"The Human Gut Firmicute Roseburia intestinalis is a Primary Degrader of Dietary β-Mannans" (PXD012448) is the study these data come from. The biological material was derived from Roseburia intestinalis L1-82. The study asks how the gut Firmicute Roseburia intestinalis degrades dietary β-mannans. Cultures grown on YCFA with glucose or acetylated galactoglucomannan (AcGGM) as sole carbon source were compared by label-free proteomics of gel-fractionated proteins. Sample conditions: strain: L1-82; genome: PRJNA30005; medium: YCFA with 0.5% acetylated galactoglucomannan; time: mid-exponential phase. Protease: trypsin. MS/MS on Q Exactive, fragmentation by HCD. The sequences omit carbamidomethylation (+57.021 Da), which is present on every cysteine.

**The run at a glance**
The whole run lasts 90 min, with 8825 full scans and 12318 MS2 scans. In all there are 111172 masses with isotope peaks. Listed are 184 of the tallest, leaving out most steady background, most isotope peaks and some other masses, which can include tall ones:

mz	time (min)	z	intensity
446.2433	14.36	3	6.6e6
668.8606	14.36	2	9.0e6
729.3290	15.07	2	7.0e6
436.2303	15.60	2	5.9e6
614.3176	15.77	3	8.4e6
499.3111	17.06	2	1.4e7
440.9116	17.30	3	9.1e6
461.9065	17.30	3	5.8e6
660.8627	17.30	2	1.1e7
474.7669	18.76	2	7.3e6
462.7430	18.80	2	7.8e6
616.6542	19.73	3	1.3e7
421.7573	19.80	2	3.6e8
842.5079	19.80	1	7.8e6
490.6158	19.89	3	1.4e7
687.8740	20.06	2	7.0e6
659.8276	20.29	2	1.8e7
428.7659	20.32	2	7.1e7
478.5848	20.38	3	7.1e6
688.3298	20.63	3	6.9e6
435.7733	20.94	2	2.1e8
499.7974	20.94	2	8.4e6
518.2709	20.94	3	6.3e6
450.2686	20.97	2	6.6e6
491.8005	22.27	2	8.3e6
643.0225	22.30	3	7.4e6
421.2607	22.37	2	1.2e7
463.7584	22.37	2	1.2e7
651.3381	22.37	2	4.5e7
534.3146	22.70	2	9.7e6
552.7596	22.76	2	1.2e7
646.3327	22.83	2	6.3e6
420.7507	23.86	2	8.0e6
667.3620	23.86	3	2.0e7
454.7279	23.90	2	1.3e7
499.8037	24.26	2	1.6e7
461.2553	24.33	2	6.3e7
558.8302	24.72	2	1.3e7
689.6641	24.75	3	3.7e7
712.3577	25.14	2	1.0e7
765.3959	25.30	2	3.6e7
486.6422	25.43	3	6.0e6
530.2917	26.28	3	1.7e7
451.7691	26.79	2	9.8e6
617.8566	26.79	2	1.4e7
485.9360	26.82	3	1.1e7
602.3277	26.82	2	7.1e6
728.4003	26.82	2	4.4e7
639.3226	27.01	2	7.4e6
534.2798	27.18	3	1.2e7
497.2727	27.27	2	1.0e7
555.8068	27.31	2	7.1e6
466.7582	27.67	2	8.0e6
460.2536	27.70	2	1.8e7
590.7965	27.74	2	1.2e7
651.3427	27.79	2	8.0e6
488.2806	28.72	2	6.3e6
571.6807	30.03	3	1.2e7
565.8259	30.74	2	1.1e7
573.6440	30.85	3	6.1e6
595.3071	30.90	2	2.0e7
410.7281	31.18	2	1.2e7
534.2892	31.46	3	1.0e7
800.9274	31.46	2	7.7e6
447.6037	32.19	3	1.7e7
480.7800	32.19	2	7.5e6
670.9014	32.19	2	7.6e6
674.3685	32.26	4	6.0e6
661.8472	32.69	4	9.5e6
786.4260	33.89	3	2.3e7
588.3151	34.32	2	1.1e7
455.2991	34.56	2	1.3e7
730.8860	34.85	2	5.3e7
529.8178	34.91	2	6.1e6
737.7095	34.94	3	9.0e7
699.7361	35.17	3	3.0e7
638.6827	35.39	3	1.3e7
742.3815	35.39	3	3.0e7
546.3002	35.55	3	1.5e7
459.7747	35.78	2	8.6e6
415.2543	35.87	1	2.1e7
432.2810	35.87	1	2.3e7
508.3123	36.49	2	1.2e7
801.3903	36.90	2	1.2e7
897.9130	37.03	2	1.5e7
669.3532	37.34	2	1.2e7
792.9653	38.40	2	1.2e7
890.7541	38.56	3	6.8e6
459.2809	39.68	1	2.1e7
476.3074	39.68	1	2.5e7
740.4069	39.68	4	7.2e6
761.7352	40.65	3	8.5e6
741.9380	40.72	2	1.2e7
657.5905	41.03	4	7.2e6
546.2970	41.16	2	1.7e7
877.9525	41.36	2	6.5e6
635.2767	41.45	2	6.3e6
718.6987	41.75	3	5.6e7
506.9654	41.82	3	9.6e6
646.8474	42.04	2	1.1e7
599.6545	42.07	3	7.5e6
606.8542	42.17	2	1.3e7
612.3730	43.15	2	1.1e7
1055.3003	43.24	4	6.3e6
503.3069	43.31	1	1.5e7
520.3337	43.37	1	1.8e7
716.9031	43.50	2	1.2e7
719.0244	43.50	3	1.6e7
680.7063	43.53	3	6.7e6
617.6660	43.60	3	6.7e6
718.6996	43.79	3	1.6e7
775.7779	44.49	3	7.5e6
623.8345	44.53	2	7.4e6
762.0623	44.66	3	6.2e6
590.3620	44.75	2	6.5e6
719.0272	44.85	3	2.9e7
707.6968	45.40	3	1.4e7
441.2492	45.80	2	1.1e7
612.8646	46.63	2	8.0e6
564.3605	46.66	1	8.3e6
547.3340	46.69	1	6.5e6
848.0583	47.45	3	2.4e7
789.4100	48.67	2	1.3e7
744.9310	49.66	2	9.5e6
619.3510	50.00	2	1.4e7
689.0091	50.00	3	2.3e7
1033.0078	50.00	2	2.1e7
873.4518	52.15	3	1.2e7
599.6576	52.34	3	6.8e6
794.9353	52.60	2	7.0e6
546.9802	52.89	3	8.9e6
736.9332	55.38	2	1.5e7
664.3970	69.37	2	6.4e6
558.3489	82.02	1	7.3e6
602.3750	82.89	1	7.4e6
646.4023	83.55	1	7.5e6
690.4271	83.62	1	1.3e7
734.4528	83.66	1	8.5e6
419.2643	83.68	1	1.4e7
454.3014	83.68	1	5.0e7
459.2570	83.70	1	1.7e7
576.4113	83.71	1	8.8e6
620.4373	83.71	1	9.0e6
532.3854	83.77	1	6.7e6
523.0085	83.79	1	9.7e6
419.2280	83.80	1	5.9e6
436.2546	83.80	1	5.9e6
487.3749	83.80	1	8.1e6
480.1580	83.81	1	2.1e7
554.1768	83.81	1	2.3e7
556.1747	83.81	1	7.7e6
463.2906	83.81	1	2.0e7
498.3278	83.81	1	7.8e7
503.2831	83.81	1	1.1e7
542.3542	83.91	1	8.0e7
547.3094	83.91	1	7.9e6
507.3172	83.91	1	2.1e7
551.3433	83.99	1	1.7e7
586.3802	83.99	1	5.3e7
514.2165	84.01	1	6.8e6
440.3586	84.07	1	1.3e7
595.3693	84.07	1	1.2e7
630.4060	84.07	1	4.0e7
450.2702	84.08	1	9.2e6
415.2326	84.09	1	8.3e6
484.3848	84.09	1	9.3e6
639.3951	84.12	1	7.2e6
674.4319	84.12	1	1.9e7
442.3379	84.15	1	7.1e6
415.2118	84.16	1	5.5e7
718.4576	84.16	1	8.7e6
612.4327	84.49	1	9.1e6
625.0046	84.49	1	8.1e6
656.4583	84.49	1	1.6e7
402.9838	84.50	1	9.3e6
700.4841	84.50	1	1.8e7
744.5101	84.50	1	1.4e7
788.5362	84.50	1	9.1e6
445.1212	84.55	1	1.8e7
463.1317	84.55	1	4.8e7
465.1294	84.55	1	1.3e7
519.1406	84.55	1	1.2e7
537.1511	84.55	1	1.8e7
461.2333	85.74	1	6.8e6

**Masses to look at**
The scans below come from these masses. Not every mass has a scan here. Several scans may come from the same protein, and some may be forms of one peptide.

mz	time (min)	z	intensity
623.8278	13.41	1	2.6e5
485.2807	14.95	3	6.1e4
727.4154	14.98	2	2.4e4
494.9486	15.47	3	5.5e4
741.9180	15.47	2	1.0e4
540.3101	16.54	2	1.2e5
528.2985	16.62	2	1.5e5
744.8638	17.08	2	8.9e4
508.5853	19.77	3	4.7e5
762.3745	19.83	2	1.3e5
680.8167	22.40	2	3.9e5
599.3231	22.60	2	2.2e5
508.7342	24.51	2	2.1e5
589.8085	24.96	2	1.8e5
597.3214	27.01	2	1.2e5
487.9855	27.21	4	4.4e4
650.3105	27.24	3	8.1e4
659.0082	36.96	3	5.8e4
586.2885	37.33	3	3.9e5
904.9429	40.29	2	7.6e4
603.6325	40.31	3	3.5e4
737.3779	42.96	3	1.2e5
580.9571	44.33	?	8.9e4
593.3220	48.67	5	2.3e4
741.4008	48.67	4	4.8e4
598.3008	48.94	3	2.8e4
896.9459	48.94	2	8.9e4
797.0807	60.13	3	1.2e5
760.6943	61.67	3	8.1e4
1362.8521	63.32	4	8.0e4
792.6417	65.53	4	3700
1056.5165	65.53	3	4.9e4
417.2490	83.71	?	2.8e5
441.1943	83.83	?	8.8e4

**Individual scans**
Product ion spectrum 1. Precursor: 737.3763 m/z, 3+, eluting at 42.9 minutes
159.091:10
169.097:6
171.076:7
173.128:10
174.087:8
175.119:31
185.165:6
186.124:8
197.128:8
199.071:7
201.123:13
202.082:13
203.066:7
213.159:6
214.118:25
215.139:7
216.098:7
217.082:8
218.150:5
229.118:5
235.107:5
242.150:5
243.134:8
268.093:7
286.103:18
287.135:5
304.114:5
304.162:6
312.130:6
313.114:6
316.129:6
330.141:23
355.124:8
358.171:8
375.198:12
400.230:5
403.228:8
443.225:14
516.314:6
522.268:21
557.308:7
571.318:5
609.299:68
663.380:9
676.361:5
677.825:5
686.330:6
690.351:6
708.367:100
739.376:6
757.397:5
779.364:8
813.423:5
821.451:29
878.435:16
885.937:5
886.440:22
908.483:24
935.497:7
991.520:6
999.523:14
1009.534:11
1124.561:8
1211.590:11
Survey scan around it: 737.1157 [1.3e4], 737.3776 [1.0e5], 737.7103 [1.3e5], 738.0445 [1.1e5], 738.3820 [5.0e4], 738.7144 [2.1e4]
Match: NSQLKWEISDTSIVSFAER - high
Explained peaks:
m/z 175.119: y1
m/z 304.162: y2
m/z 375.198: y3
m/z 522.268: y4
m/z 609.299: y5
m/z 708.367: y6
m/z 821.451: y7
m/z 908.483: y8
m/z 1009.534: y9
m/z 1124.561: y10
m/z 1211.590: y11
m/z 202.082: b2
m/z 330.141: b3
m/z 443.225: b4
m/z 571.318: b5
m/z 757.397: b6
m/z 886.440: b7
m/z 999.523: b8
m/z 287.135: y2-17
m/z 358.171: y3-17
m/z 690.351: y6-18
m/z 991.520: y9-18
m/z 312.130: b3-18
m/z 313.114: b3-17
m/z 686.330: b12-18^2+
m/z 174.087: a2
m/z 173.128: internal IS-28
m/z 185.165: internal IV-28
m/z 199.071: internal DT-18
m/z 201.123: internal IS
m/z 203.066: internal SD
m/z 213.159: internal IV
m/z 215.139: internal EI-28
m/z 216.098: internal SQ
m/z 217.082: internal DT
m/z 235.107: internal SF
m/z 242.150: internal QL
m/z 243.134: internal EI
m/z 286.103: internal SDT-18
m/z 304.114: internal SDT
m/z 316.129: internal WE
m/z 557.308: internal LKWE
m/z 159.091: imm. W

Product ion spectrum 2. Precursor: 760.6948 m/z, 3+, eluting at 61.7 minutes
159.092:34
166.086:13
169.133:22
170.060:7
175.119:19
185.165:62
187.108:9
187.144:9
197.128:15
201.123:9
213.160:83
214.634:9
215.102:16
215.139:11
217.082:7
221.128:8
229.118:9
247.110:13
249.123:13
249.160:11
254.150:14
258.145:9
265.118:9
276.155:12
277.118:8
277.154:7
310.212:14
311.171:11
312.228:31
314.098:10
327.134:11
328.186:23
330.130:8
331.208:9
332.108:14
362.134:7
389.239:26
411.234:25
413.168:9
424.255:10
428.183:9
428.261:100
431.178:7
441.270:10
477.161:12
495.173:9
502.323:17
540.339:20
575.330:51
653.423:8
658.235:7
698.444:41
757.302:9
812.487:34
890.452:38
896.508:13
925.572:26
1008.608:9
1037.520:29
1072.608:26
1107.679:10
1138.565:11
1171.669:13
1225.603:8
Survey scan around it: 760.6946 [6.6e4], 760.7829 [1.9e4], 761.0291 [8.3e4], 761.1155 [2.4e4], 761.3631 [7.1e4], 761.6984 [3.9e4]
Match: VDDTYYIANSTFEWFPGVR - high
Explained peaks:
m/z 175.119: y1
m/z 331.208: y3
m/z 428.261: y4
m/z 214.634: y4^2+
m/z 575.330: y5
m/z 890.452: y7
m/z 1037.520: y8
m/z 1138.565: y9
m/z 1225.603: y10
m/z 215.102: b2
m/z 330.130: b3
m/z 431.178: b4
m/z 757.302: b6
m/z 411.234: y4-17
m/z 413.168: b4-18
m/z 187.108: a2
m/z 254.150: internal PGV
m/z 314.098: internal DDT-18
m/z 332.108: internal DDT
m/z 428.183: internal TYY
m/z 495.173: internal DDTY
m/z 159.092: imm. W

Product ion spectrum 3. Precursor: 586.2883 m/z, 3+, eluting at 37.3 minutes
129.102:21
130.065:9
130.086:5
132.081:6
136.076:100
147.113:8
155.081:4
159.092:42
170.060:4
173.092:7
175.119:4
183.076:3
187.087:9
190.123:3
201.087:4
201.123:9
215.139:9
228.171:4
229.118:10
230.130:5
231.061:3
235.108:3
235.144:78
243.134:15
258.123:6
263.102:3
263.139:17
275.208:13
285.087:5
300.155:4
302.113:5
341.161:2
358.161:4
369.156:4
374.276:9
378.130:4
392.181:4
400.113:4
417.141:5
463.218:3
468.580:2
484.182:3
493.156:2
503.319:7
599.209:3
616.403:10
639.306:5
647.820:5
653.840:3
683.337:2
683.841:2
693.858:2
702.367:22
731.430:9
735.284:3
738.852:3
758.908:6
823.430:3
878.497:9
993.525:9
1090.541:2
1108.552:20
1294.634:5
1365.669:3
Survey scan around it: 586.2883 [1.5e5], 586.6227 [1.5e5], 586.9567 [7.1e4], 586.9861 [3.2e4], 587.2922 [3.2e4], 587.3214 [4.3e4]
Match: YVEAWDDFDLEVKK - high
Explained peaks:
m/z 147.113: y1
m/z 275.208: y2
m/z 374.276: y3
m/z 503.319: y4
m/z 616.403: y5
m/z 731.430: y6
m/z 878.497: y7
m/z 993.525: y8
m/z 1108.552: y9
m/z 1294.634: y10
m/z 647.820: y10^2+
m/z 1365.669: y11
m/z 683.337: y11^2+
m/z 263.139: b2
m/z 392.181: b3
m/z 463.218: b4
m/z 129.102: y1-18
m/z 130.086: y1-17
m/z 1090.541: y9-18
m/z 639.306: y10-17^2+
m/z 738.852: y12-18^2+
m/z 235.144: a2
m/z 173.092: internal EA-28
m/z 183.076: internal EA-18
m/z 201.087: internal EA
m/z 201.123: internal VE-28
m/z 215.139: internal LE-28
m/z 228.171: internal VK
m/z 229.118: internal VE
m/z 230.130: internal AW-28
m/z 231.061: internal DD
m/z 235.108: internal DF-28
m/z 243.134: internal LE
m/z 258.123: internal AW
m/z 263.102: internal DF
m/z 300.155: internal VEA
m/z 302.113: internal WD
m/z 358.161: internal DLE
m/z 378.130: internal DDF
m/z 417.141: internal WDD
m/z 493.156: internal DDFD
m/z 136.076: imm. Y
m/z 159.092: imm. W
m/z 683.841: y11^2+ 13C

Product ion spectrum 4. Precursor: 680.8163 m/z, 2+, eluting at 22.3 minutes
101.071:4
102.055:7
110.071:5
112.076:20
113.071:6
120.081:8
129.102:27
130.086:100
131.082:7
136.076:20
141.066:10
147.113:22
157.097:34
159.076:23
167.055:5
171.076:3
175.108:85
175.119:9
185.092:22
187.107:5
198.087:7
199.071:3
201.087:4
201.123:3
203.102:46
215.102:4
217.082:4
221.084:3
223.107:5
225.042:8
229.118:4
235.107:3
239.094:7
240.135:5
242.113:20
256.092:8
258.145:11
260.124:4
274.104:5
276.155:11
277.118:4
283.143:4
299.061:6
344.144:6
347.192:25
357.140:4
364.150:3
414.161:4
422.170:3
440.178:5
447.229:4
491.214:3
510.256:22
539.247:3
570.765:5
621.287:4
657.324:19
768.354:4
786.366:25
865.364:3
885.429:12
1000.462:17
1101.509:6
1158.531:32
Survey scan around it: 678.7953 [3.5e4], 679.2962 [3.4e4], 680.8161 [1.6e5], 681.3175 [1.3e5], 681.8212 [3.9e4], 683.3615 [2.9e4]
Match: TTGTDVEFYAEK - high
Explained peaks:
m/z 147.113: y1
m/z 276.155: y2
m/z 347.192: y3
m/z 510.256: y4
m/z 657.324: y5
m/z 786.366: y6
m/z 885.429: y7
m/z 1000.462: y8
m/z 1101.509: y9
m/z 1158.531: y10
m/z 203.102: b2
m/z 260.124: b3
m/z 129.102: y1-18
m/z 130.086: y1-17
m/z 258.145: y2-18
m/z 768.354: y6-18
m/z 570.765: y10-18^2+
m/z 621.287: y11-18^2+
m/z 185.092: b2-18
m/z 242.113: b3-18
m/z 175.108: a2
m/z 131.082: internal TG-28
m/z 141.066: internal TG-18
m/z 159.076: internal TG
m/z 187.107: internal DV-28
m/z 199.071: internal TD-18
m/z 201.087: internal AE
m/z 201.123: internal VE-28
m/z 215.102: internal DV
m/z 217.082: internal TD
m/z 229.118: internal VE
m/z 235.107: internal YA
m/z 256.092: internal GTD-18
m/z 274.104: internal GTD
m/z 277.118: internal EF
m/z 344.144: internal DVE
m/z 364.150: internal YAE
m/z 422.170: internal EFY-18
m/z 440.178: internal EFY
m/z 491.214: internal DVEF
m/z 539.247: internal VEFY
m/z 102.055: imm. E
m/z 120.081: imm. F
m/z 136.076: imm. Y

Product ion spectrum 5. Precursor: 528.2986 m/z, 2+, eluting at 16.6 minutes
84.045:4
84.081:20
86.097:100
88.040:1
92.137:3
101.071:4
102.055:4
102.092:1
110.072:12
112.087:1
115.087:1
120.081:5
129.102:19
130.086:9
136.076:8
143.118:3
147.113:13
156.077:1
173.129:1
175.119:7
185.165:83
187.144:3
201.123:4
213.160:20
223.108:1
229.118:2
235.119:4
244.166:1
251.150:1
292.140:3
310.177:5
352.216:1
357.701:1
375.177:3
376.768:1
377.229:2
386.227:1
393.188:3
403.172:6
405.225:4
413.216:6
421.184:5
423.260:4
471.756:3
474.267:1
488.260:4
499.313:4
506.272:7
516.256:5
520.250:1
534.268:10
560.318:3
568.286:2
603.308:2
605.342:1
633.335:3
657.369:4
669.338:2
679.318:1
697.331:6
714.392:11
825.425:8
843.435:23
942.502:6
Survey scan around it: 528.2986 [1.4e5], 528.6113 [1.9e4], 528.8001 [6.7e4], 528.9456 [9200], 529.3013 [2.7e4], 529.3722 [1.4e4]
Match: LVEGPHLYK - high
Explained peaks:
m/z 147.113: y1
m/z 310.177: y2
m/z 423.260: y3
m/z 560.318: y4
m/z 657.369: y5
m/z 714.392: y6
m/z 357.701: y6^2+
m/z 843.435: y7
m/z 942.502: y8
m/z 471.756: y8^2+
m/z 213.160: b2
m/z 633.335: b6
m/z 129.102: y1-18
m/z 130.086: y1-17
m/z 825.425: y7-18
m/z 413.216: y7-18^2+
m/z 185.165: a2
m/z 605.342: a6
m/z 201.123: internal VE-28
m/z 229.118: internal VE
m/z 235.119: internal PH
m/z 251.150: internal HL
m/z 292.140: internal GPH
m/z 405.225: internal GPHL
m/z 421.184: internal EGPH
m/z 84.045: imm. E-18
m/z 84.081: imm. K-17
m/z 86.097: imm. L/I
m/z 102.055: imm. E
m/z 110.072: imm. H
m/z 136.076: imm. Y

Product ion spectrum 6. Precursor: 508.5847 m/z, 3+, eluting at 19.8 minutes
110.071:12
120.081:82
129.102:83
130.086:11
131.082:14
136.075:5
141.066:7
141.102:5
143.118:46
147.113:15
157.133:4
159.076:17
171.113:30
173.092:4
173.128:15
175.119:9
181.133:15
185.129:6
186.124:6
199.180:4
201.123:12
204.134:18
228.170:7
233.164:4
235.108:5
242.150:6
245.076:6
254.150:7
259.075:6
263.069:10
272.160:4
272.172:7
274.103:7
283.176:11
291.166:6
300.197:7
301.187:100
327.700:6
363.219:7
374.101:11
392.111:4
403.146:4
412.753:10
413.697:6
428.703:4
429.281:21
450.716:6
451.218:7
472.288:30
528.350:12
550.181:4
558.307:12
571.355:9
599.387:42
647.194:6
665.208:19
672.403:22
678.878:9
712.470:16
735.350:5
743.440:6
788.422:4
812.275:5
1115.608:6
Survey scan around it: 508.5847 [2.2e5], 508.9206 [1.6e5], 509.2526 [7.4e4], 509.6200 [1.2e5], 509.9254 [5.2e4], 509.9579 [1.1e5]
Match: TGDEM[+15.9949]DFIAVKPGK - high
Explained peaks:
m/z 147.113: y1
m/z 204.134: y2
m/z 301.187: y3
m/z 429.281: y4
m/z 528.350: y5
m/z 599.387: y6
m/z 300.197: y6^2+
m/z 712.470: y7
m/z 159.076: b2
m/z 274.103: b3
m/z 403.146: b4
m/z 550.181: b5
m/z 665.208: b6
m/z 812.275: b7
m/z 129.102: y1-18
m/z 130.086: y1-17
m/z 186.124: y2-18
m/z 283.176: y3-18
m/z 141.066: b2-18
m/z 647.194: b6-18
m/z 131.082: a2
m/z 143.118: internal AV-28
m/z 157.133: internal IA-28
m/z 171.113: internal AV
m/z 185.129: internal IA
m/z 228.170: internal VK
m/z 245.076: internal DE
m/z 263.069: internal M[+15.9949]D
m/z 374.101: internal DEM[+15.9949]-18
m/z 392.111: internal DEM[+15.9949]
m/z 120.081: imm. F

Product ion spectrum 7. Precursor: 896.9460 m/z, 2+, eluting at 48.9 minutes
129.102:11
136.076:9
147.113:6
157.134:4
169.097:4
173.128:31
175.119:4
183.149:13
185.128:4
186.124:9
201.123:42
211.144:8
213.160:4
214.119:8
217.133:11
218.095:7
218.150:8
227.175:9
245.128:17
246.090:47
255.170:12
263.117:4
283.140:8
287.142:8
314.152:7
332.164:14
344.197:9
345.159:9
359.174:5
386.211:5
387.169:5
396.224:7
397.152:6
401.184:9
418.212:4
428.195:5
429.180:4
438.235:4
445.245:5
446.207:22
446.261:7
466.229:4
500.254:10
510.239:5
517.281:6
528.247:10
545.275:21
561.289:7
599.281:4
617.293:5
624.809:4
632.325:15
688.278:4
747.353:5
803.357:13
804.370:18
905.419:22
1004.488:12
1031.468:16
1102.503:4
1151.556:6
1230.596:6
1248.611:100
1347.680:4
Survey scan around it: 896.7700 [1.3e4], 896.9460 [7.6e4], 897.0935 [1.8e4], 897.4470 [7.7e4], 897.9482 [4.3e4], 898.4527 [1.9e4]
Match: SLMNVPFVTGDADLDAK - high
Explained peaks:
m/z 147.113: y1
m/z 218.150: y2
m/z 446.261: y4
m/z 561.289: y5
m/z 632.325: y6
m/z 747.353: y7
m/z 804.370: y8
m/z 905.419: y9
m/z 1004.488: y10
m/z 1151.556: y11
m/z 1248.611: y12
m/z 624.809: y12^2+
m/z 1347.680: y13
m/z 201.123: b2
m/z 332.164: b3
m/z 446.207: b4
m/z 545.275: b5
m/z 129.102: y1-18
m/z 1230.596: y12-18
m/z 314.152: b3-18
m/z 428.195: b4-18
m/z 429.180: b4-17
m/z 528.247: b5-17
m/z 173.128: a2
m/z 418.212: a4
m/z 517.281: a5
m/z 186.124: internal NV-28
m/z 214.119: internal NV
m/z 217.133: internal PF-28
m/z 218.095: internal MN-28
m/z 245.128: internal PF
m/z 246.090: internal MN
m/z 344.197: internal VPF
m/z 345.159: internal MNV
m/z 359.174: internal LMN
m/z 445.245: internal PFVT
m/z 617.293: internal PFVTGD

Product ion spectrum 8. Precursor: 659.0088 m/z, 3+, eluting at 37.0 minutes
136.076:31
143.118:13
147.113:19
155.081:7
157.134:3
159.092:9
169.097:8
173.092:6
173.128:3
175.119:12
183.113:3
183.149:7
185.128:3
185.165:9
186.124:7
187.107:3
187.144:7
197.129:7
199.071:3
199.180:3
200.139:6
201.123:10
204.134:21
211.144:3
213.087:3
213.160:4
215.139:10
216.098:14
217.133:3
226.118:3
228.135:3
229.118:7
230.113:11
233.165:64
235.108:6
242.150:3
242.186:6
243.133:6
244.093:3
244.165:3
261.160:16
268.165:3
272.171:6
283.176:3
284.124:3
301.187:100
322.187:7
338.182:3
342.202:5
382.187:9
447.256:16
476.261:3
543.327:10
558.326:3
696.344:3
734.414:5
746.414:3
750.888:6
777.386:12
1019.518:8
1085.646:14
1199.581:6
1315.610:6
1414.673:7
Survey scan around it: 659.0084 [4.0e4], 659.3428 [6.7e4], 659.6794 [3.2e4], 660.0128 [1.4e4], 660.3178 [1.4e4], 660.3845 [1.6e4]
Match: FLSQPFHVAENFTGVPGK - fairly high
Explained peaks:
m/z 147.113: y1
m/z 204.134: y2
m/z 301.187: y3
m/z 558.326: y6
m/z 1019.518: y10
m/z 261.160: b2
m/z 186.124: y2-18
m/z 187.107: y2-17
m/z 283.176: y3-18
m/z 233.165: a2
m/z 382.187: internal PFH

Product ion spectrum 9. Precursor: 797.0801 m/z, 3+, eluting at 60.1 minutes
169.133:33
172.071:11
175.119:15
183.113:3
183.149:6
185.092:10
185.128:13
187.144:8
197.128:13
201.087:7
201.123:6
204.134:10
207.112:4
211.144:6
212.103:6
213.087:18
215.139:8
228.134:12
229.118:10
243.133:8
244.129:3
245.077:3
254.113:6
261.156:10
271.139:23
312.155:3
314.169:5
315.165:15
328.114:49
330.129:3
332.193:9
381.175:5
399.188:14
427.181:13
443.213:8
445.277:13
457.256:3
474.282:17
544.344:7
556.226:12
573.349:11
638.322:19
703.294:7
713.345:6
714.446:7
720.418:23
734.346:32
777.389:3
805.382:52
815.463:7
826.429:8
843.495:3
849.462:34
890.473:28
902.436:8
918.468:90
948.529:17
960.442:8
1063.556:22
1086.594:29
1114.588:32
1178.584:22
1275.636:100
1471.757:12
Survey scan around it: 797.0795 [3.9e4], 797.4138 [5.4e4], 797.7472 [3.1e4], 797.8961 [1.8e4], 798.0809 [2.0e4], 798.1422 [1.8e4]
Match: SFLRDDAIPVPDDVEFVWLR - high
Explained peaks:
m/z 175.119: y1
m/z 474.282: y3
m/z 573.349: y4
m/z 720.418: y5
m/z 849.462: y6
m/z 948.529: y7
m/z 1063.556: y8
m/z 1178.584: y9
m/z 1275.636: y10
m/z 638.322: y10^2+
m/z 1471.757: y12
m/z 734.346: b6
m/z 805.382: b7
m/z 918.468: b8
m/z 1114.588: b10
m/z 457.256: y3-17
m/z 207.112: a2
m/z 777.389: a7
m/z 890.473: a8
m/z 1086.594: a10
m/z 169.133: internal PV-28
m/z 183.149: internal IP-28
m/z 185.092: internal PD-28
m/z 185.128: internal AI
m/z 197.128: internal PV
m/z 201.123: internal VE-28
m/z 211.144: internal IP
m/z 213.087: internal PD
m/z 229.118: internal VE
m/z 312.155: internal VPD
m/z 328.114: internal PDD
m/z 330.129: internal DDV
m/z 427.181: internal VPDD
m/z 556.226: internal PDDVE
m/z 703.294: internal PDDVEF

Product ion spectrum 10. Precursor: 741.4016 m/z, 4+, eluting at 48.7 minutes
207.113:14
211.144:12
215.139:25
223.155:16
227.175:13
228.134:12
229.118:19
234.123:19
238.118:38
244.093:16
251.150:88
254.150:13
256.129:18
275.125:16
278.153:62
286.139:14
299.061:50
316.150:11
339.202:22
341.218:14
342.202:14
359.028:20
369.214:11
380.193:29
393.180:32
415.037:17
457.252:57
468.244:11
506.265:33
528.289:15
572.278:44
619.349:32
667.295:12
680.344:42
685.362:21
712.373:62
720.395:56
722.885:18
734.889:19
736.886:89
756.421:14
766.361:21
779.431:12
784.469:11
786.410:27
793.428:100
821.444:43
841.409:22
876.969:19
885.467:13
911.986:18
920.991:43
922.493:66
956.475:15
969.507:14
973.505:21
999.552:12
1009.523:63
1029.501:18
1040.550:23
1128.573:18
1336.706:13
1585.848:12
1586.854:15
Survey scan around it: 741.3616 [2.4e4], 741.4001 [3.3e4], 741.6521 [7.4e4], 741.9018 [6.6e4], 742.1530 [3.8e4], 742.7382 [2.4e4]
Match: LHESKDLVHWNLLPSALSTTTLLDMK - high
Explained peaks:
m/z 278.153: y2
m/z 393.180: y3
m/z 506.265: y4
m/z 619.349: y5
m/z 720.395: y6
m/z 821.444: y7
m/z 1009.523: y9
m/z 251.150: b2
m/z 380.193: b3
m/z 922.493: b8
m/z 680.344: b11^2+
m/z 736.886: b12^2+
m/z 1585.848: b13
m/z 793.428: b13^2+
m/z 885.467: b15^2+
m/z 920.991: b16^2+
m/z 911.986: b16-18^2+
m/z 223.155: a2
m/z 211.144: internal LP
m/z 215.139: internal TL
m/z 227.175: internal LL
m/z 228.134: internal NL
m/z 229.118: internal DL
m/z 238.118: internal PSA-18
m/z 256.129: internal PSA
m/z 341.218: internal NLL
m/z 342.202: internal LLD
m/z 369.214: internal LPSA
m/z 1586.854: b13 13C

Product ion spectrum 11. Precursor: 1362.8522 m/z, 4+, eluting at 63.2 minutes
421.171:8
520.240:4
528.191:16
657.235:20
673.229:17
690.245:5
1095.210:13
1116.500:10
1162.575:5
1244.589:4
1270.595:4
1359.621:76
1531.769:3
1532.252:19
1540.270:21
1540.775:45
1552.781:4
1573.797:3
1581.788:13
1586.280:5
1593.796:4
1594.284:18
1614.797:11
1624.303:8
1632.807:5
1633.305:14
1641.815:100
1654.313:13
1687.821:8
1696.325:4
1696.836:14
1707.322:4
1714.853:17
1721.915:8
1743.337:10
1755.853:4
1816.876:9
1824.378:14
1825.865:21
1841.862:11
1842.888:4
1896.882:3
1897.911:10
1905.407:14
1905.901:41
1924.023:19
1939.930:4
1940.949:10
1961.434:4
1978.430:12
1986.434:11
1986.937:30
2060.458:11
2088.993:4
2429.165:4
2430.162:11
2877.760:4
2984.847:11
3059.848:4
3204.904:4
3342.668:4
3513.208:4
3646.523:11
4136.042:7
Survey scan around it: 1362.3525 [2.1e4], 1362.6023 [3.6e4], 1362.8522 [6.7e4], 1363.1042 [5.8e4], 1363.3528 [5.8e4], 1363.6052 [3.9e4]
Match: no reliable match

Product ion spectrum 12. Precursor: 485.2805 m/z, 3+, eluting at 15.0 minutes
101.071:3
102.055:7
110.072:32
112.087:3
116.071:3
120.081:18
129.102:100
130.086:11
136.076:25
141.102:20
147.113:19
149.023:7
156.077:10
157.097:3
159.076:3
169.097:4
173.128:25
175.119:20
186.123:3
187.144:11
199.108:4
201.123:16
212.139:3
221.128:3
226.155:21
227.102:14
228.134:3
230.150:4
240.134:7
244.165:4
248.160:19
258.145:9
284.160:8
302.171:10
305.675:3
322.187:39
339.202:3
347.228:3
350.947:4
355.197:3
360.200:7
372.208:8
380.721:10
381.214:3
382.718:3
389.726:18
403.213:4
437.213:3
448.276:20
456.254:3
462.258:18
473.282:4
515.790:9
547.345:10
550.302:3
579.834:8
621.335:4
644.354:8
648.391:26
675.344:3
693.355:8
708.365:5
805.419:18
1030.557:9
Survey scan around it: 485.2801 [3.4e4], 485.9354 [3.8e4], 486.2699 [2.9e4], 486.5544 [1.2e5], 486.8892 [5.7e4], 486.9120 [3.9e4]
Match: KKYGDTITVTVTK - high
Explained peaks:
m/z 147.113: y1
m/z 248.160: y2
m/z 347.228: y3
m/z 448.276: y4
m/z 547.345: y5
m/z 648.391: y6
m/z 129.102: b2^2+
m/z 693.355: b6
m/z 130.086: y1-17
m/z 230.150: y2-18
m/z 116.071: y2-17^2+
m/z 675.344: b6-18
m/z 284.160: internal TVT-18
m/z 302.171: internal TVT
m/z 136.076: imm. Y

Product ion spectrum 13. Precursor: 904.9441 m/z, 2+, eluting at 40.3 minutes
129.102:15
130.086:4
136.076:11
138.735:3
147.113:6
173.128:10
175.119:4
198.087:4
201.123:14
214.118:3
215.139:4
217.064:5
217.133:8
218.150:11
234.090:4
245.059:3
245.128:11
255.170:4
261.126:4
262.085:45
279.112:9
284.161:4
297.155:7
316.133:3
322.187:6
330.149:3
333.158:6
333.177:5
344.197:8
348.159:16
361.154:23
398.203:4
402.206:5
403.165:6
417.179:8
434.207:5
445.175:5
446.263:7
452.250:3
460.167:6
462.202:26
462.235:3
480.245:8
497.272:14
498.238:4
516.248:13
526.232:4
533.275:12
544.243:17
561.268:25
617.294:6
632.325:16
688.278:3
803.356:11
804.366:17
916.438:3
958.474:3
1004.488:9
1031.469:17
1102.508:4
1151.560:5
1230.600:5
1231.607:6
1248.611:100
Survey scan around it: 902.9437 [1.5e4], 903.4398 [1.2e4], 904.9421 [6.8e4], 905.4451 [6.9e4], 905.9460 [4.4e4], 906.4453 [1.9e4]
Against scan 7, the neutral mass is about 16.00 Da heavier. Shared peaks include that scan's b2, y1, y2, y4, y6, y8, y10 and y11. Moved by the same mass: that scan's b3 to 348.159, b4 to 462.202, b5 to 561.268.
Match: SLM[+15.9949]NVPFVTGDADLDAK - high
Explained peaks:
m/z 147.113: y1
m/z 218.150: y2
m/z 333.177: y3
m/z 446.263: y4
m/z 632.325: y6
m/z 804.366: y8
m/z 1004.488: y10
m/z 1151.560: y11
m/z 201.123: b2
m/z 348.159: b3
m/z 462.202: b4
m/z 561.268: b5
m/z 129.102: y1-18
m/z 130.086: y1-17
m/z 284.161: b3-64
m/z 330.149: b3-18
m/z 398.203: b4-64
m/z 445.175: b4-17
m/z 497.272: b5-64
m/z 544.243: b5-17
m/z 173.128: a2
m/z 434.207: a4
m/z 533.275: a5
m/z 214.118: internal NV
m/z 217.133: internal PF-28
m/z 234.090: internal M[+15.9949]N-28
m/z 245.128: internal PF
m/z 261.126: internal LM[+15.9949]
m/z 262.085: internal M[+15.9949]N
m/z 344.197: internal VPF
m/z 361.154: internal M[+15.9949]NV
m/z 617.294: internal PFVTGD

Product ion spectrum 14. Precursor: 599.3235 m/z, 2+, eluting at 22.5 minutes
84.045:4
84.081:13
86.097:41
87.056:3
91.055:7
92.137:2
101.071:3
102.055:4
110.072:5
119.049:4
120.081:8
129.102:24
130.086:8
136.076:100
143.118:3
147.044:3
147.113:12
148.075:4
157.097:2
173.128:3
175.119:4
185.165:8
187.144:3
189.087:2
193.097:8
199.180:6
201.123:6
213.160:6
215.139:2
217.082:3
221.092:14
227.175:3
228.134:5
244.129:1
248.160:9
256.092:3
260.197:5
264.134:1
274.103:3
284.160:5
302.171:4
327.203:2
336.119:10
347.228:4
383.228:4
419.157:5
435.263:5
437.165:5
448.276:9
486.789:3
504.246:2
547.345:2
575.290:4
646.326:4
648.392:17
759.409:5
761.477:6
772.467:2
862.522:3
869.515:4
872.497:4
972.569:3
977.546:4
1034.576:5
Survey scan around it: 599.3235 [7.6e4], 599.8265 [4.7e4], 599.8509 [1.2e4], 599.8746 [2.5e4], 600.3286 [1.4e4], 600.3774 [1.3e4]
Relative to scan 12, this peptide measures about 256.19 Da lighter. Recurring here: that scan's y1, y2, y3, y4, y5 and y6. Shifted by that mass: scan 12's b6 to 437.165 (b4 here).
Match: YGDTITVTVTK - high
Explained peaks:
m/z 147.113: y1
m/z 248.160: y2
m/z 347.228: y3
m/z 448.276: y4
m/z 547.345: y5
m/z 648.392: y6
m/z 761.477: y7
m/z 862.522: y8
m/z 977.546: y9
m/z 1034.576: y10
m/z 221.092: b2
m/z 336.119: b3
m/z 437.165: b4
m/z 129.102: y1-18
m/z 130.086: y1-17
m/z 419.157: b4-18
m/z 193.097: a2
m/z 173.128: internal TV-28
m/z 187.144: internal TI-28
m/z 189.087: internal DT-28
m/z 201.123: internal TV
m/z 215.139: internal TI
m/z 217.082: internal DT
m/z 256.092: internal GDT-18
m/z 274.103: internal GDT
m/z 284.160: internal TVT-18
m/z 302.171: internal TVT
m/z 84.081: imm. K-17
m/z 86.097: imm. L/I
m/z 136.076: imm. Y
Likely interfering peptide: VGAVLLAGGQGTR (2+), giving b2 157.097, y1 175.119, b3 228.134, b4 327.203, y6 575.290, y7 646.326, y8 759.409, y9 872.497

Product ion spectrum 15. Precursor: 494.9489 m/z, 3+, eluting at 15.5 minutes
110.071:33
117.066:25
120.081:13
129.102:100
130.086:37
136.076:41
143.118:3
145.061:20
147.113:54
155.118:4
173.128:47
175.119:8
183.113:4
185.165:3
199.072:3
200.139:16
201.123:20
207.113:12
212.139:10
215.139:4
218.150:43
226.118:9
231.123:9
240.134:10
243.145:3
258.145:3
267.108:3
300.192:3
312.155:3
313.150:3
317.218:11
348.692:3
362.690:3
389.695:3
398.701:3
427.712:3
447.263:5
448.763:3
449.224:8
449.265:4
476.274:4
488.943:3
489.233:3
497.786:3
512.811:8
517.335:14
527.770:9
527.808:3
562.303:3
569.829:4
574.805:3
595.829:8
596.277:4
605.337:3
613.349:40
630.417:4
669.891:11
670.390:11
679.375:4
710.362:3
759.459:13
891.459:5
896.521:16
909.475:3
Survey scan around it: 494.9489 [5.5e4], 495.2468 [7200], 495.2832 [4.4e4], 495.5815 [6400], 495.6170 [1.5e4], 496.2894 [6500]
Match: GSLSNKHELSLVAK - high
Explained peaks:
m/z 147.113: y1
m/z 218.150: y2
m/z 317.218: y3
m/z 517.335: y5
m/z 630.417: y6
m/z 759.459: y7
m/z 896.521: y8
m/z 448.763: y8^2+
m/z 512.811: y9^2+
m/z 569.829: y10^2+
m/z 613.349: y11^2+
m/z 669.891: y12^2+
m/z 145.061: b2
m/z 258.145: b3
m/z 362.690: b7^2+
m/z 129.102: y1-18
m/z 130.086: y1-17
m/z 200.139: y2-18
m/z 201.123: y2-17
m/z 300.192: y3-17
m/z 240.134: b3-18
m/z 574.805: b11-18^2+
m/z 117.066: a2
m/z 488.943: parent-18^3+
m/z 243.145: internal NK
m/z 267.108: internal HE
m/z 110.071: imm. H
m/z 670.390: y12^2+ 13C

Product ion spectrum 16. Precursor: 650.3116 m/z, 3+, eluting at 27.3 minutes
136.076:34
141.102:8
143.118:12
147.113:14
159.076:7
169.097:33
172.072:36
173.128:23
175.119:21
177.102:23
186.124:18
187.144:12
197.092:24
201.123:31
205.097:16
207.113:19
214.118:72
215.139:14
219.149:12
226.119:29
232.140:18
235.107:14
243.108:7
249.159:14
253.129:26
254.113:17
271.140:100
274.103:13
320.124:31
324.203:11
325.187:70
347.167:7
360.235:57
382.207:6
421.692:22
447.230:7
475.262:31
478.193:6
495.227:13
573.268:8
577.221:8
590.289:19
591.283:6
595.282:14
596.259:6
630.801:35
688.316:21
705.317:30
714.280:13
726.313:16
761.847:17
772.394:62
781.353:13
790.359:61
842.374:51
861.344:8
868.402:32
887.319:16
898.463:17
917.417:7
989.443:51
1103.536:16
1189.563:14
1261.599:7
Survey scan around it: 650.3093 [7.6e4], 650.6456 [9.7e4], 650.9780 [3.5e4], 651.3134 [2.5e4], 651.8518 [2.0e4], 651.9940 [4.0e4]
Match: VNGVGFDASLFHDDDGRK - high
Explained peaks:
m/z 147.113: y1
m/z 360.235: y3
m/z 475.262: y4
m/z 590.289: y5
m/z 705.317: y6
m/z 842.374: y7
m/z 421.692: y7^2+
m/z 989.443: y8
m/z 495.227: y8^2+
m/z 1189.563: y10
m/z 595.282: y10^2+
m/z 630.801: y11^2+
m/z 688.316: y12^2+
m/z 761.847: y13^2+
m/z 790.359: y14^2+
m/z 868.402: y16^2+
m/z 214.118: b2
m/z 271.140: b3
m/z 573.268: y5-17
m/z 781.353: y14-18^2+
m/z 197.092: b2-17
m/z 253.129: b3-18
m/z 254.113: b3-17
m/z 186.124: a2
m/z 159.076: internal AS
m/z 172.072: internal NG
m/z 173.128: internal SL-28
m/z 177.102: internal GF-28
m/z 201.123: internal SL
m/z 205.097: internal GF
m/z 274.103: internal DAS
m/z 320.124: internal GFD

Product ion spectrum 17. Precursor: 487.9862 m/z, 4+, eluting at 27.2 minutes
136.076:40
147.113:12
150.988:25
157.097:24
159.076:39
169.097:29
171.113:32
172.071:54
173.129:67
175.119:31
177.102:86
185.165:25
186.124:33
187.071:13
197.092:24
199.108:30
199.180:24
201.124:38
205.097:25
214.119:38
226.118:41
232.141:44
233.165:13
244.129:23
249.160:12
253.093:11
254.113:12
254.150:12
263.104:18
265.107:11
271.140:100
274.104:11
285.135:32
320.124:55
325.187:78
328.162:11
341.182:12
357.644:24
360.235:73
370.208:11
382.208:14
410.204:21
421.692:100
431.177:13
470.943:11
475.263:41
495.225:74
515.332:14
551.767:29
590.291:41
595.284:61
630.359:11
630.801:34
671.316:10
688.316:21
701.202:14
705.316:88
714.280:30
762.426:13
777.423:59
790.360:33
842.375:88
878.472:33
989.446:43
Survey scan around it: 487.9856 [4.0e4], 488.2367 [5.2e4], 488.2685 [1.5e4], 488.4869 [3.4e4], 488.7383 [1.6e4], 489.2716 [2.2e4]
Same neutral mass as scan 16, in a different charge state and at about the same time. The peaks in common include scan 16's y7, y7^2+, y8, y8^2+, y10^2+, y11^2+, y12^2+ and y14^2+.
Match: VNGVGFDASLFHDDDGRK - high
Explained peaks:
m/z 147.113: y1
m/z 360.235: y3
m/z 475.263: y4
m/z 590.291: y5
m/z 705.316: y6
m/z 842.375: y7
m/z 421.692: y7^2+
m/z 989.446: y8
m/z 495.225: y8^2+
m/z 551.767: y9^2+
m/z 595.284: y10^2+
m/z 630.801: y11^2+
m/z 688.316: y12^2+
m/z 790.360: y14^2+
m/z 214.119: b2
m/z 271.140: b3
m/z 370.208: b4
m/z 197.092: b2-17
m/z 254.113: b3-17
m/z 410.204: b5-17
m/z 671.316: b7-18
m/z 186.124: a2
m/z 157.097: internal GV
m/z 159.076: internal AS
m/z 172.071: internal NG
m/z 173.129: internal SL-28
m/z 177.102: internal GF-28
m/z 187.071: internal DA
m/z 201.124: internal SL
m/z 205.097: internal GF
m/z 253.093: internal HD
m/z 263.104: internal FD
m/z 274.104: internal DAS
m/z 285.135: internal FH
m/z 320.124: internal GFD
m/z 328.162: internal NGVG

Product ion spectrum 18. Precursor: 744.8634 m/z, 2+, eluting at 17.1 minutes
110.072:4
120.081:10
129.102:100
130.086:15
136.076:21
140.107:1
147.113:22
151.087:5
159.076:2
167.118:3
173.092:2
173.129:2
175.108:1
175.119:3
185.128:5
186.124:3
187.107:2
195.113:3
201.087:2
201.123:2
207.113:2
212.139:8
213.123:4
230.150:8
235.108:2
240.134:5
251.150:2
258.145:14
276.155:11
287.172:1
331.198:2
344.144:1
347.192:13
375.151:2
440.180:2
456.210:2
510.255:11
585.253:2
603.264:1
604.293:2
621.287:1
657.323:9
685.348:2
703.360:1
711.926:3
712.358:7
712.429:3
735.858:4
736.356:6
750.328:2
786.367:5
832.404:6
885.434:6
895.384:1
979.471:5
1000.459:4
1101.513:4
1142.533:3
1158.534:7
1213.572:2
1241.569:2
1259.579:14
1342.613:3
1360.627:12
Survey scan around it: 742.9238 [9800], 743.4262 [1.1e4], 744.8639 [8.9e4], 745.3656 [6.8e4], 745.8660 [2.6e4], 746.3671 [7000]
Compared with scan 4, this peptide measures about 128.09 Da heavier. The peaks in common include scan 4's y3, y4, y5, y6, y7, y8, y9 and y10. Shifted by that mass: scan 4's b2 to 331.198 (b3 here).
Match: KTTGTDVEFYAEK - high
Explained peaks:
m/z 147.113: y1
m/z 276.155: y2
m/z 347.192: y3
m/z 510.255: y4
m/z 657.323: y5
m/z 786.367: y6
m/z 885.434: y7
m/z 1000.459: y8
m/z 1101.513: y9
m/z 1158.534: y10
m/z 1259.579: y11
m/z 1360.627: y12
m/z 230.150: b2
m/z 331.198: b3
m/z 604.293: b6
m/z 703.360: b7
m/z 832.404: b8
m/z 979.471: b9
m/z 1142.533: b10
m/z 1213.572: b11
m/z 1342.613: b12
m/z 129.102: y1-18
m/z 130.086: y1-17
m/z 258.145: y2-18
m/z 1241.569: y11-18
m/z 621.287: y11-18^2+
m/z 212.139: b2-18
m/z 213.123: b2-17
m/z 685.348: b7-18
m/z 735.858: parent-18^2+
m/z 736.356: parent-17^2+
m/z 159.076: internal TG
m/z 173.092: internal AE-28
m/z 201.087: internal AE
m/z 207.113: internal YA-28
m/z 235.108: internal YA
m/z 344.144: internal DVE
m/z 375.151: internal TGTD
m/z 440.180: internal EFY
m/z 120.081: imm. F
m/z 136.076: imm. Y

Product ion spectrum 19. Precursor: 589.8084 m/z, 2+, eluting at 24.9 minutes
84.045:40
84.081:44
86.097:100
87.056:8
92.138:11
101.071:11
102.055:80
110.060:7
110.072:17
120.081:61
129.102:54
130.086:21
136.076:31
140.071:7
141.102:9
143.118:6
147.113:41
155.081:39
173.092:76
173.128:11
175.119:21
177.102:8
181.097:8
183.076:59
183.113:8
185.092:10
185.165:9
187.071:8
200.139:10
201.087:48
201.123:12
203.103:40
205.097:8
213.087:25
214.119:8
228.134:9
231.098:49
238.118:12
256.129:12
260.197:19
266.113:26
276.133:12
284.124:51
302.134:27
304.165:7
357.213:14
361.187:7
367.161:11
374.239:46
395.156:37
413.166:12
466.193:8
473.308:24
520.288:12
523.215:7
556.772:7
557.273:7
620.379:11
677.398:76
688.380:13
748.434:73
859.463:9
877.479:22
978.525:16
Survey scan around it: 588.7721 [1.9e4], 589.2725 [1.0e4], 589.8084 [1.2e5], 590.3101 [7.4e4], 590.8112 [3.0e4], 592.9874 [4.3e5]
Match: EATEAGFVNLK - high
Explained peaks:
m/z 147.113: y1
m/z 260.197: y2
m/z 374.239: y3
m/z 473.308: y4
m/z 620.379: y5
m/z 677.398: y6
m/z 748.434: y7
m/z 877.479: y8
m/z 978.525: y9
m/z 201.087: b2
m/z 302.134: b3
m/z 129.102: y1-18
m/z 130.086: y1-17
m/z 357.213: y3-17
m/z 859.463: y8-18
m/z 183.076: b2-18
m/z 284.124: b3-18
m/z 413.166: b4-18
m/z 102.055: a1
m/z 173.092: a2
m/z 177.102: internal GF-28
m/z 200.139: internal NL-28
m/z 203.103: internal TE-28
m/z 205.097: internal GF
m/z 213.087: internal TE-18
m/z 214.119: internal VN
m/z 228.134: internal NL
m/z 231.098: internal TE
m/z 276.133: internal AGF
m/z 304.165: internal GFV
m/z 361.187: internal FVN
m/z 84.045: imm. E-18
m/z 84.081: imm. K-17
m/z 86.097: imm. L/I
m/z 87.056: imm. N
m/z 120.081: imm. F

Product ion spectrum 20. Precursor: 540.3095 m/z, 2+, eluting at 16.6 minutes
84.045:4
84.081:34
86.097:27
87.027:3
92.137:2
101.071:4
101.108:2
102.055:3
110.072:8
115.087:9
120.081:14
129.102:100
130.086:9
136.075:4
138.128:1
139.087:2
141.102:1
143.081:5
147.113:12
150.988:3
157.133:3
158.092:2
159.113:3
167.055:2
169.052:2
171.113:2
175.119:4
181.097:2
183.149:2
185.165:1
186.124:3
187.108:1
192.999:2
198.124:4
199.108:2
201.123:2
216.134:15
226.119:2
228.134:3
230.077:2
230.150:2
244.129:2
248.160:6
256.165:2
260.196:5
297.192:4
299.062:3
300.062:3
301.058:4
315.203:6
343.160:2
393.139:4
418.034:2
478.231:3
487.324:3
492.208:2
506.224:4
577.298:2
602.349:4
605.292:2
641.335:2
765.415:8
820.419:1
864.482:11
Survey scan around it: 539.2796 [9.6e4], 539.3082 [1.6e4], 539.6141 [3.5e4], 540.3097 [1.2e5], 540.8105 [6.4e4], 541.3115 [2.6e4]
Match: SKVYDNIIK - high
Explained peaks:
m/z 147.113: y1
m/z 260.196: y2
m/z 487.324: y4
m/z 602.349: y5
m/z 765.415: y6
m/z 864.482: y7
m/z 216.134: b2
m/z 315.203: b3
m/z 820.419: b7
m/z 129.102: y1-18
m/z 130.086: y1-17
m/z 198.124: b2-18
m/z 199.108: b2-17
m/z 297.192: b3-18
m/z 343.160: internal DNI
m/z 393.139: internal YDN
m/z 492.208: internal VYDN
m/z 506.224: internal YDNI
m/z 84.081: imm. K-17
m/z 86.097: imm. L/I
m/z 101.108: imm. K
m/z 136.075: imm. Y

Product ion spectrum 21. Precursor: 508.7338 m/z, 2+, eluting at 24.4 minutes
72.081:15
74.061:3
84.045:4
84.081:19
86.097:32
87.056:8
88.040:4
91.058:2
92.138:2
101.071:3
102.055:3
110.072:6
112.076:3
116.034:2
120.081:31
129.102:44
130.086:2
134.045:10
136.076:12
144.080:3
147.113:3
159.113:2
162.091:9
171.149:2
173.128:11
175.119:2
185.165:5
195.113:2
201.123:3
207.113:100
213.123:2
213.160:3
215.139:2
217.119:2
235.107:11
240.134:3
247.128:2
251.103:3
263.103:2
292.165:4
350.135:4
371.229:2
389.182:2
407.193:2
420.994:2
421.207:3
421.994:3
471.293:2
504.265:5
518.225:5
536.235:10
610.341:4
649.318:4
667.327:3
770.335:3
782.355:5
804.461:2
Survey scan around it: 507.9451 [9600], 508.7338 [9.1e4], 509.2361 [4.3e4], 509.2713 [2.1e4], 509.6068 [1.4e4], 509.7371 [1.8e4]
Match: SFDYKELD - high
Explained peaks:
m/z 134.045: y1
m/z 247.128: y2
m/z 504.265: y4
m/z 667.327: y5
m/z 782.355: y6
m/z 235.107: b2
m/z 350.135: b3
m/z 770.335: b6
m/z 116.034: y1-18
m/z 649.318: y5-18
m/z 207.113: a2
m/z 263.103: internal FD
m/z 292.165: internal YK
m/z 371.229: internal KEL
m/z 407.193: internal DYK
m/z 421.207: internal YKE
m/z 536.235: internal DYKE
m/z 84.045: imm. E-18
m/z 84.081: imm. K-17
m/z 86.097: imm. L/I
m/z 88.040: imm. D
m/z 102.055: imm. E
m/z 120.081: imm. F
m/z 136.076: imm. Y

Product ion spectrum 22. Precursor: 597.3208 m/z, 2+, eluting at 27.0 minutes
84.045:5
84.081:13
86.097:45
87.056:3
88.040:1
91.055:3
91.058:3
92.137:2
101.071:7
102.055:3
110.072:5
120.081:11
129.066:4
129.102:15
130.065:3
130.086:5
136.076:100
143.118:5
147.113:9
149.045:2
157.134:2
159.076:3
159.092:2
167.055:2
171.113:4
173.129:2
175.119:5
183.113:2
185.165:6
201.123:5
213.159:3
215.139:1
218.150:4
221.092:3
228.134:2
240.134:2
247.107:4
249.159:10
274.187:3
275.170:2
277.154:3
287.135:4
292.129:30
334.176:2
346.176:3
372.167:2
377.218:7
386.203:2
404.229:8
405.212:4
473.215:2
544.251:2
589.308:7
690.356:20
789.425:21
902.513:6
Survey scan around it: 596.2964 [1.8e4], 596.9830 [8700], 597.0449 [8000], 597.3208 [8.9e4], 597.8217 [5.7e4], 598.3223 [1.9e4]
Match: AGYIVTGQWAK - high
Explained peaks:
m/z 147.113: y1
m/z 218.150: y2
m/z 404.229: y3
m/z 589.308: y5
m/z 690.356: y6
m/z 789.425: y7
m/z 902.513: y8
m/z 129.066: b2
m/z 292.129: b3
m/z 405.212: b4
m/z 129.102: y1-18
m/z 130.086: y1-17
m/z 201.123: y2-17
m/z 101.071: a2
m/z 377.218: a4
m/z 159.076: internal TG
m/z 185.165: internal IV-28
m/z 213.159: internal IV
m/z 221.092: internal GY
m/z 249.159: internal YI-28
m/z 277.154: internal YI
m/z 287.135: internal TGQ
m/z 334.176: internal GYI
m/z 372.167: internal GQW
m/z 386.203: internal VTGQ
m/z 473.215: internal TGQW
m/z 84.045: imm. Q-17
m/z 84.081: imm. K-17
m/z 86.097: imm. L/I
m/z 136.076: imm. Y
m/z 159.092: imm. W

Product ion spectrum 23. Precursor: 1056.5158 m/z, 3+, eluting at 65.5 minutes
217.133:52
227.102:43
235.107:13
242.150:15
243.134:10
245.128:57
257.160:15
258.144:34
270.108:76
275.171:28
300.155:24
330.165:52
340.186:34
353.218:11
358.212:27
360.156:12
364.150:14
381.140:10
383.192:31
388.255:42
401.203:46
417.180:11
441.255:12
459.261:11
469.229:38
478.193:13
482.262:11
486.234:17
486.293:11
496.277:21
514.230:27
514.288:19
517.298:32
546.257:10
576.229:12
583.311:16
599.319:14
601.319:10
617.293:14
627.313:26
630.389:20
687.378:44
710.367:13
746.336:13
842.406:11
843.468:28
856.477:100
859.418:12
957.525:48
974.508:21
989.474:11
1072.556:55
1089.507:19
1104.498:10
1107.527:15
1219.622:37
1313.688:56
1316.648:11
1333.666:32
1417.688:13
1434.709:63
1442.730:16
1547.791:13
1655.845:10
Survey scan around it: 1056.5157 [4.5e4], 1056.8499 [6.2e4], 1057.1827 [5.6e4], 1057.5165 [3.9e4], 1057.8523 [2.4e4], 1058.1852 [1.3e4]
Match: TLDALSFETEPGDPFITNFDTPELEIQK - high
Explained peaks:
m/z 275.171: y2
m/z 388.255: y3
m/z 517.298: y4
m/z 856.477: y7
m/z 957.525: y8
m/z 1072.556: y9
m/z 1219.622: y10
m/z 1333.666: y11
m/z 1434.709: y12
m/z 1547.791: y13
m/z 330.165: b3
m/z 401.203: b4
m/z 514.288: b5
m/z 601.319: b6
m/z 1107.527: b10
m/z 257.160: y2-18
m/z 258.144: y2-17
m/z 1316.648: y11-17
m/z 1417.688: y12-17
m/z 383.192: b4-18
m/z 496.277: b5-18
m/z 583.311: b6-18
m/z 859.418: b8-18
m/z 1089.507: b10-18
m/z 486.293: a5
m/z 217.133: internal PF-28
m/z 227.102: internal EP
m/z 235.107: internal SF
m/z 242.150: internal IQ
m/z 245.128: internal PF
m/z 270.108: internal PGD
m/z 340.186: internal PEL
m/z 358.212: internal PFI
m/z 360.156: internal DPF
m/z 364.150: internal SFE
m/z 417.180: internal GDPF
m/z 459.261: internal PFIT
m/z 469.229: internal PELE
m/z 478.193: internal TNFD
m/z 514.230: internal PGDPF
m/z 627.313: internal PGDPFI
m/z 710.367: internal PELEIQ
Likely interfering peptide: ELGVTPM[+15.9949]ATWVAGALGGVEPEIMGVGPVASTR (3+), giving b2 243.134, b3 300.155, y7 687.378, y9 843.468, y10 974.508, y13 1313.688, y14 1442.730, y17 1655.845

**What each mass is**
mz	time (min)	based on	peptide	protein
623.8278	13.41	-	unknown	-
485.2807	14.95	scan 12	KKYGDTITVTVTK	BIG2 domain-containing protein (C7GDV8)
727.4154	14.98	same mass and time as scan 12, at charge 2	KKYGDTITVTVTK	BIG2 domain-containing protein (C7GDV8)
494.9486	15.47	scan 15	GSLSNKHELSLVAK	Beta-xylosidase (C7GHZ8)
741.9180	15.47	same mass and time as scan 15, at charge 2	GSLSNKHELSLVAK	Beta-xylosidase (C7GHZ8)
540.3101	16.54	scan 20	SKVYDNIIK	serC
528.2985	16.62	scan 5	LVEGPHLYK	Beta-xylosidase (C7GHZ8)
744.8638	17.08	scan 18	KTTGTDVEFYAEK	BIG2 domain-containing protein (C7GDV8)
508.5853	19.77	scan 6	TGDEM[+15.9949]DFIAVKPGK	BIG2 domain-containing protein (C7GDV8)
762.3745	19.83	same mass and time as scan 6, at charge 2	TGDEM[+15.9949]DFIAVKPGK	BIG2 domain-containing protein (C7GDV8)
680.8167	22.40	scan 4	TTGTDVEFYAEK	BIG2 domain-containing protein (C7GDV8)
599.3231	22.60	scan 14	YGDTITVTVTK	BIG2 domain-containing protein (C7GDV8)
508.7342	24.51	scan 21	SFDYKELD	Beta-xylosidase (C7GHZ8)
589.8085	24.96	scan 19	EATEAGFVNLK	serC
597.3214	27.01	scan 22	AGYIVTGQWAK	serC
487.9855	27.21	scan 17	VNGVGFDASLFHDDDGRK	Beta-xylosidase (C7GHZ8)
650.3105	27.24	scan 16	VNGVGFDASLFHDDDGRK	Beta-xylosidase (C7GHZ8)
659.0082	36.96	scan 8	FLSQPFHVAENFTGVPGK	atpD
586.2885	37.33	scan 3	YVEAWDDFDLEVKK	BIG2 domain-containing protein (C7GDV8)
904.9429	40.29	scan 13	SLM[+15.9949]NVPFVTGDADLDAK	serC
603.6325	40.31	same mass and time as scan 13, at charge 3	SLM[+15.9949]NVPFVTGDADLDAK	serC
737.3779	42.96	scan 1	NSQLKWEISDTSIVSFAER	BIG2 domain-containing protein (C7GDV8)
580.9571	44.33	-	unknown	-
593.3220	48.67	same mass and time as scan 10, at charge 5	LHESKDLVHWNLLPSALSTTTLLDMK	Beta-xylosidase (C7GHZ8)
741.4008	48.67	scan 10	LHESKDLVHWNLLPSALSTTTLLDMK	Beta-xylosidase (C7GHZ8)
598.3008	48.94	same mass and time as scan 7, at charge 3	SLMNVPFVTGDADLDAK	serC
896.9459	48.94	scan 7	SLMNVPFVTGDADLDAK	serC
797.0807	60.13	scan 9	SFLRDDAIPVPDDVEFVWLR	Beta-xylosidase (C7GHZ8)
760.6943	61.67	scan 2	VDDTYYIANSTFEWFPGVR	Beta-xylosidase (C7GHZ8)
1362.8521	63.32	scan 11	unknown	-
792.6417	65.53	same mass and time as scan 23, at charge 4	TLDALSFETEPGDPFITNFDTPELEIQK	Beta-xylosidase (C7GHZ8)
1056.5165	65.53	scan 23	TLDALSFETEPGDPFITNFDTPELEIQK	Beta-xylosidase (C7GHZ8)
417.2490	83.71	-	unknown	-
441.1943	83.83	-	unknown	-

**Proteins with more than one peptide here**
- Scans 1, 3, 4, 6, 12, 14 and 18: 7 peptides of BIG2 domain-containing protein (RIL182_00866, C7GDV8). These scans cover residues 87-100, 113-125, 141-154 and 160-191 of its 238 residues.
- Scans 2, 5, 9, 10, 15, 16, 17, 21 and 23: 8 peptides of Beta-xylosidase (xynB_2, C7GHZ8). These scans cover residues 21-65, 122-139, 186-194, 221-248, 372-385, 447-466 and 533-540 of its 540 residues.
- Scans 7, 13, 19, 20 and 22: 4 peptides of Phosphoserine aminotransferase (serC, C7GAG2). These scans cover residues 43-51, 93-103, 294-310 and 314-324 of its 360 residues.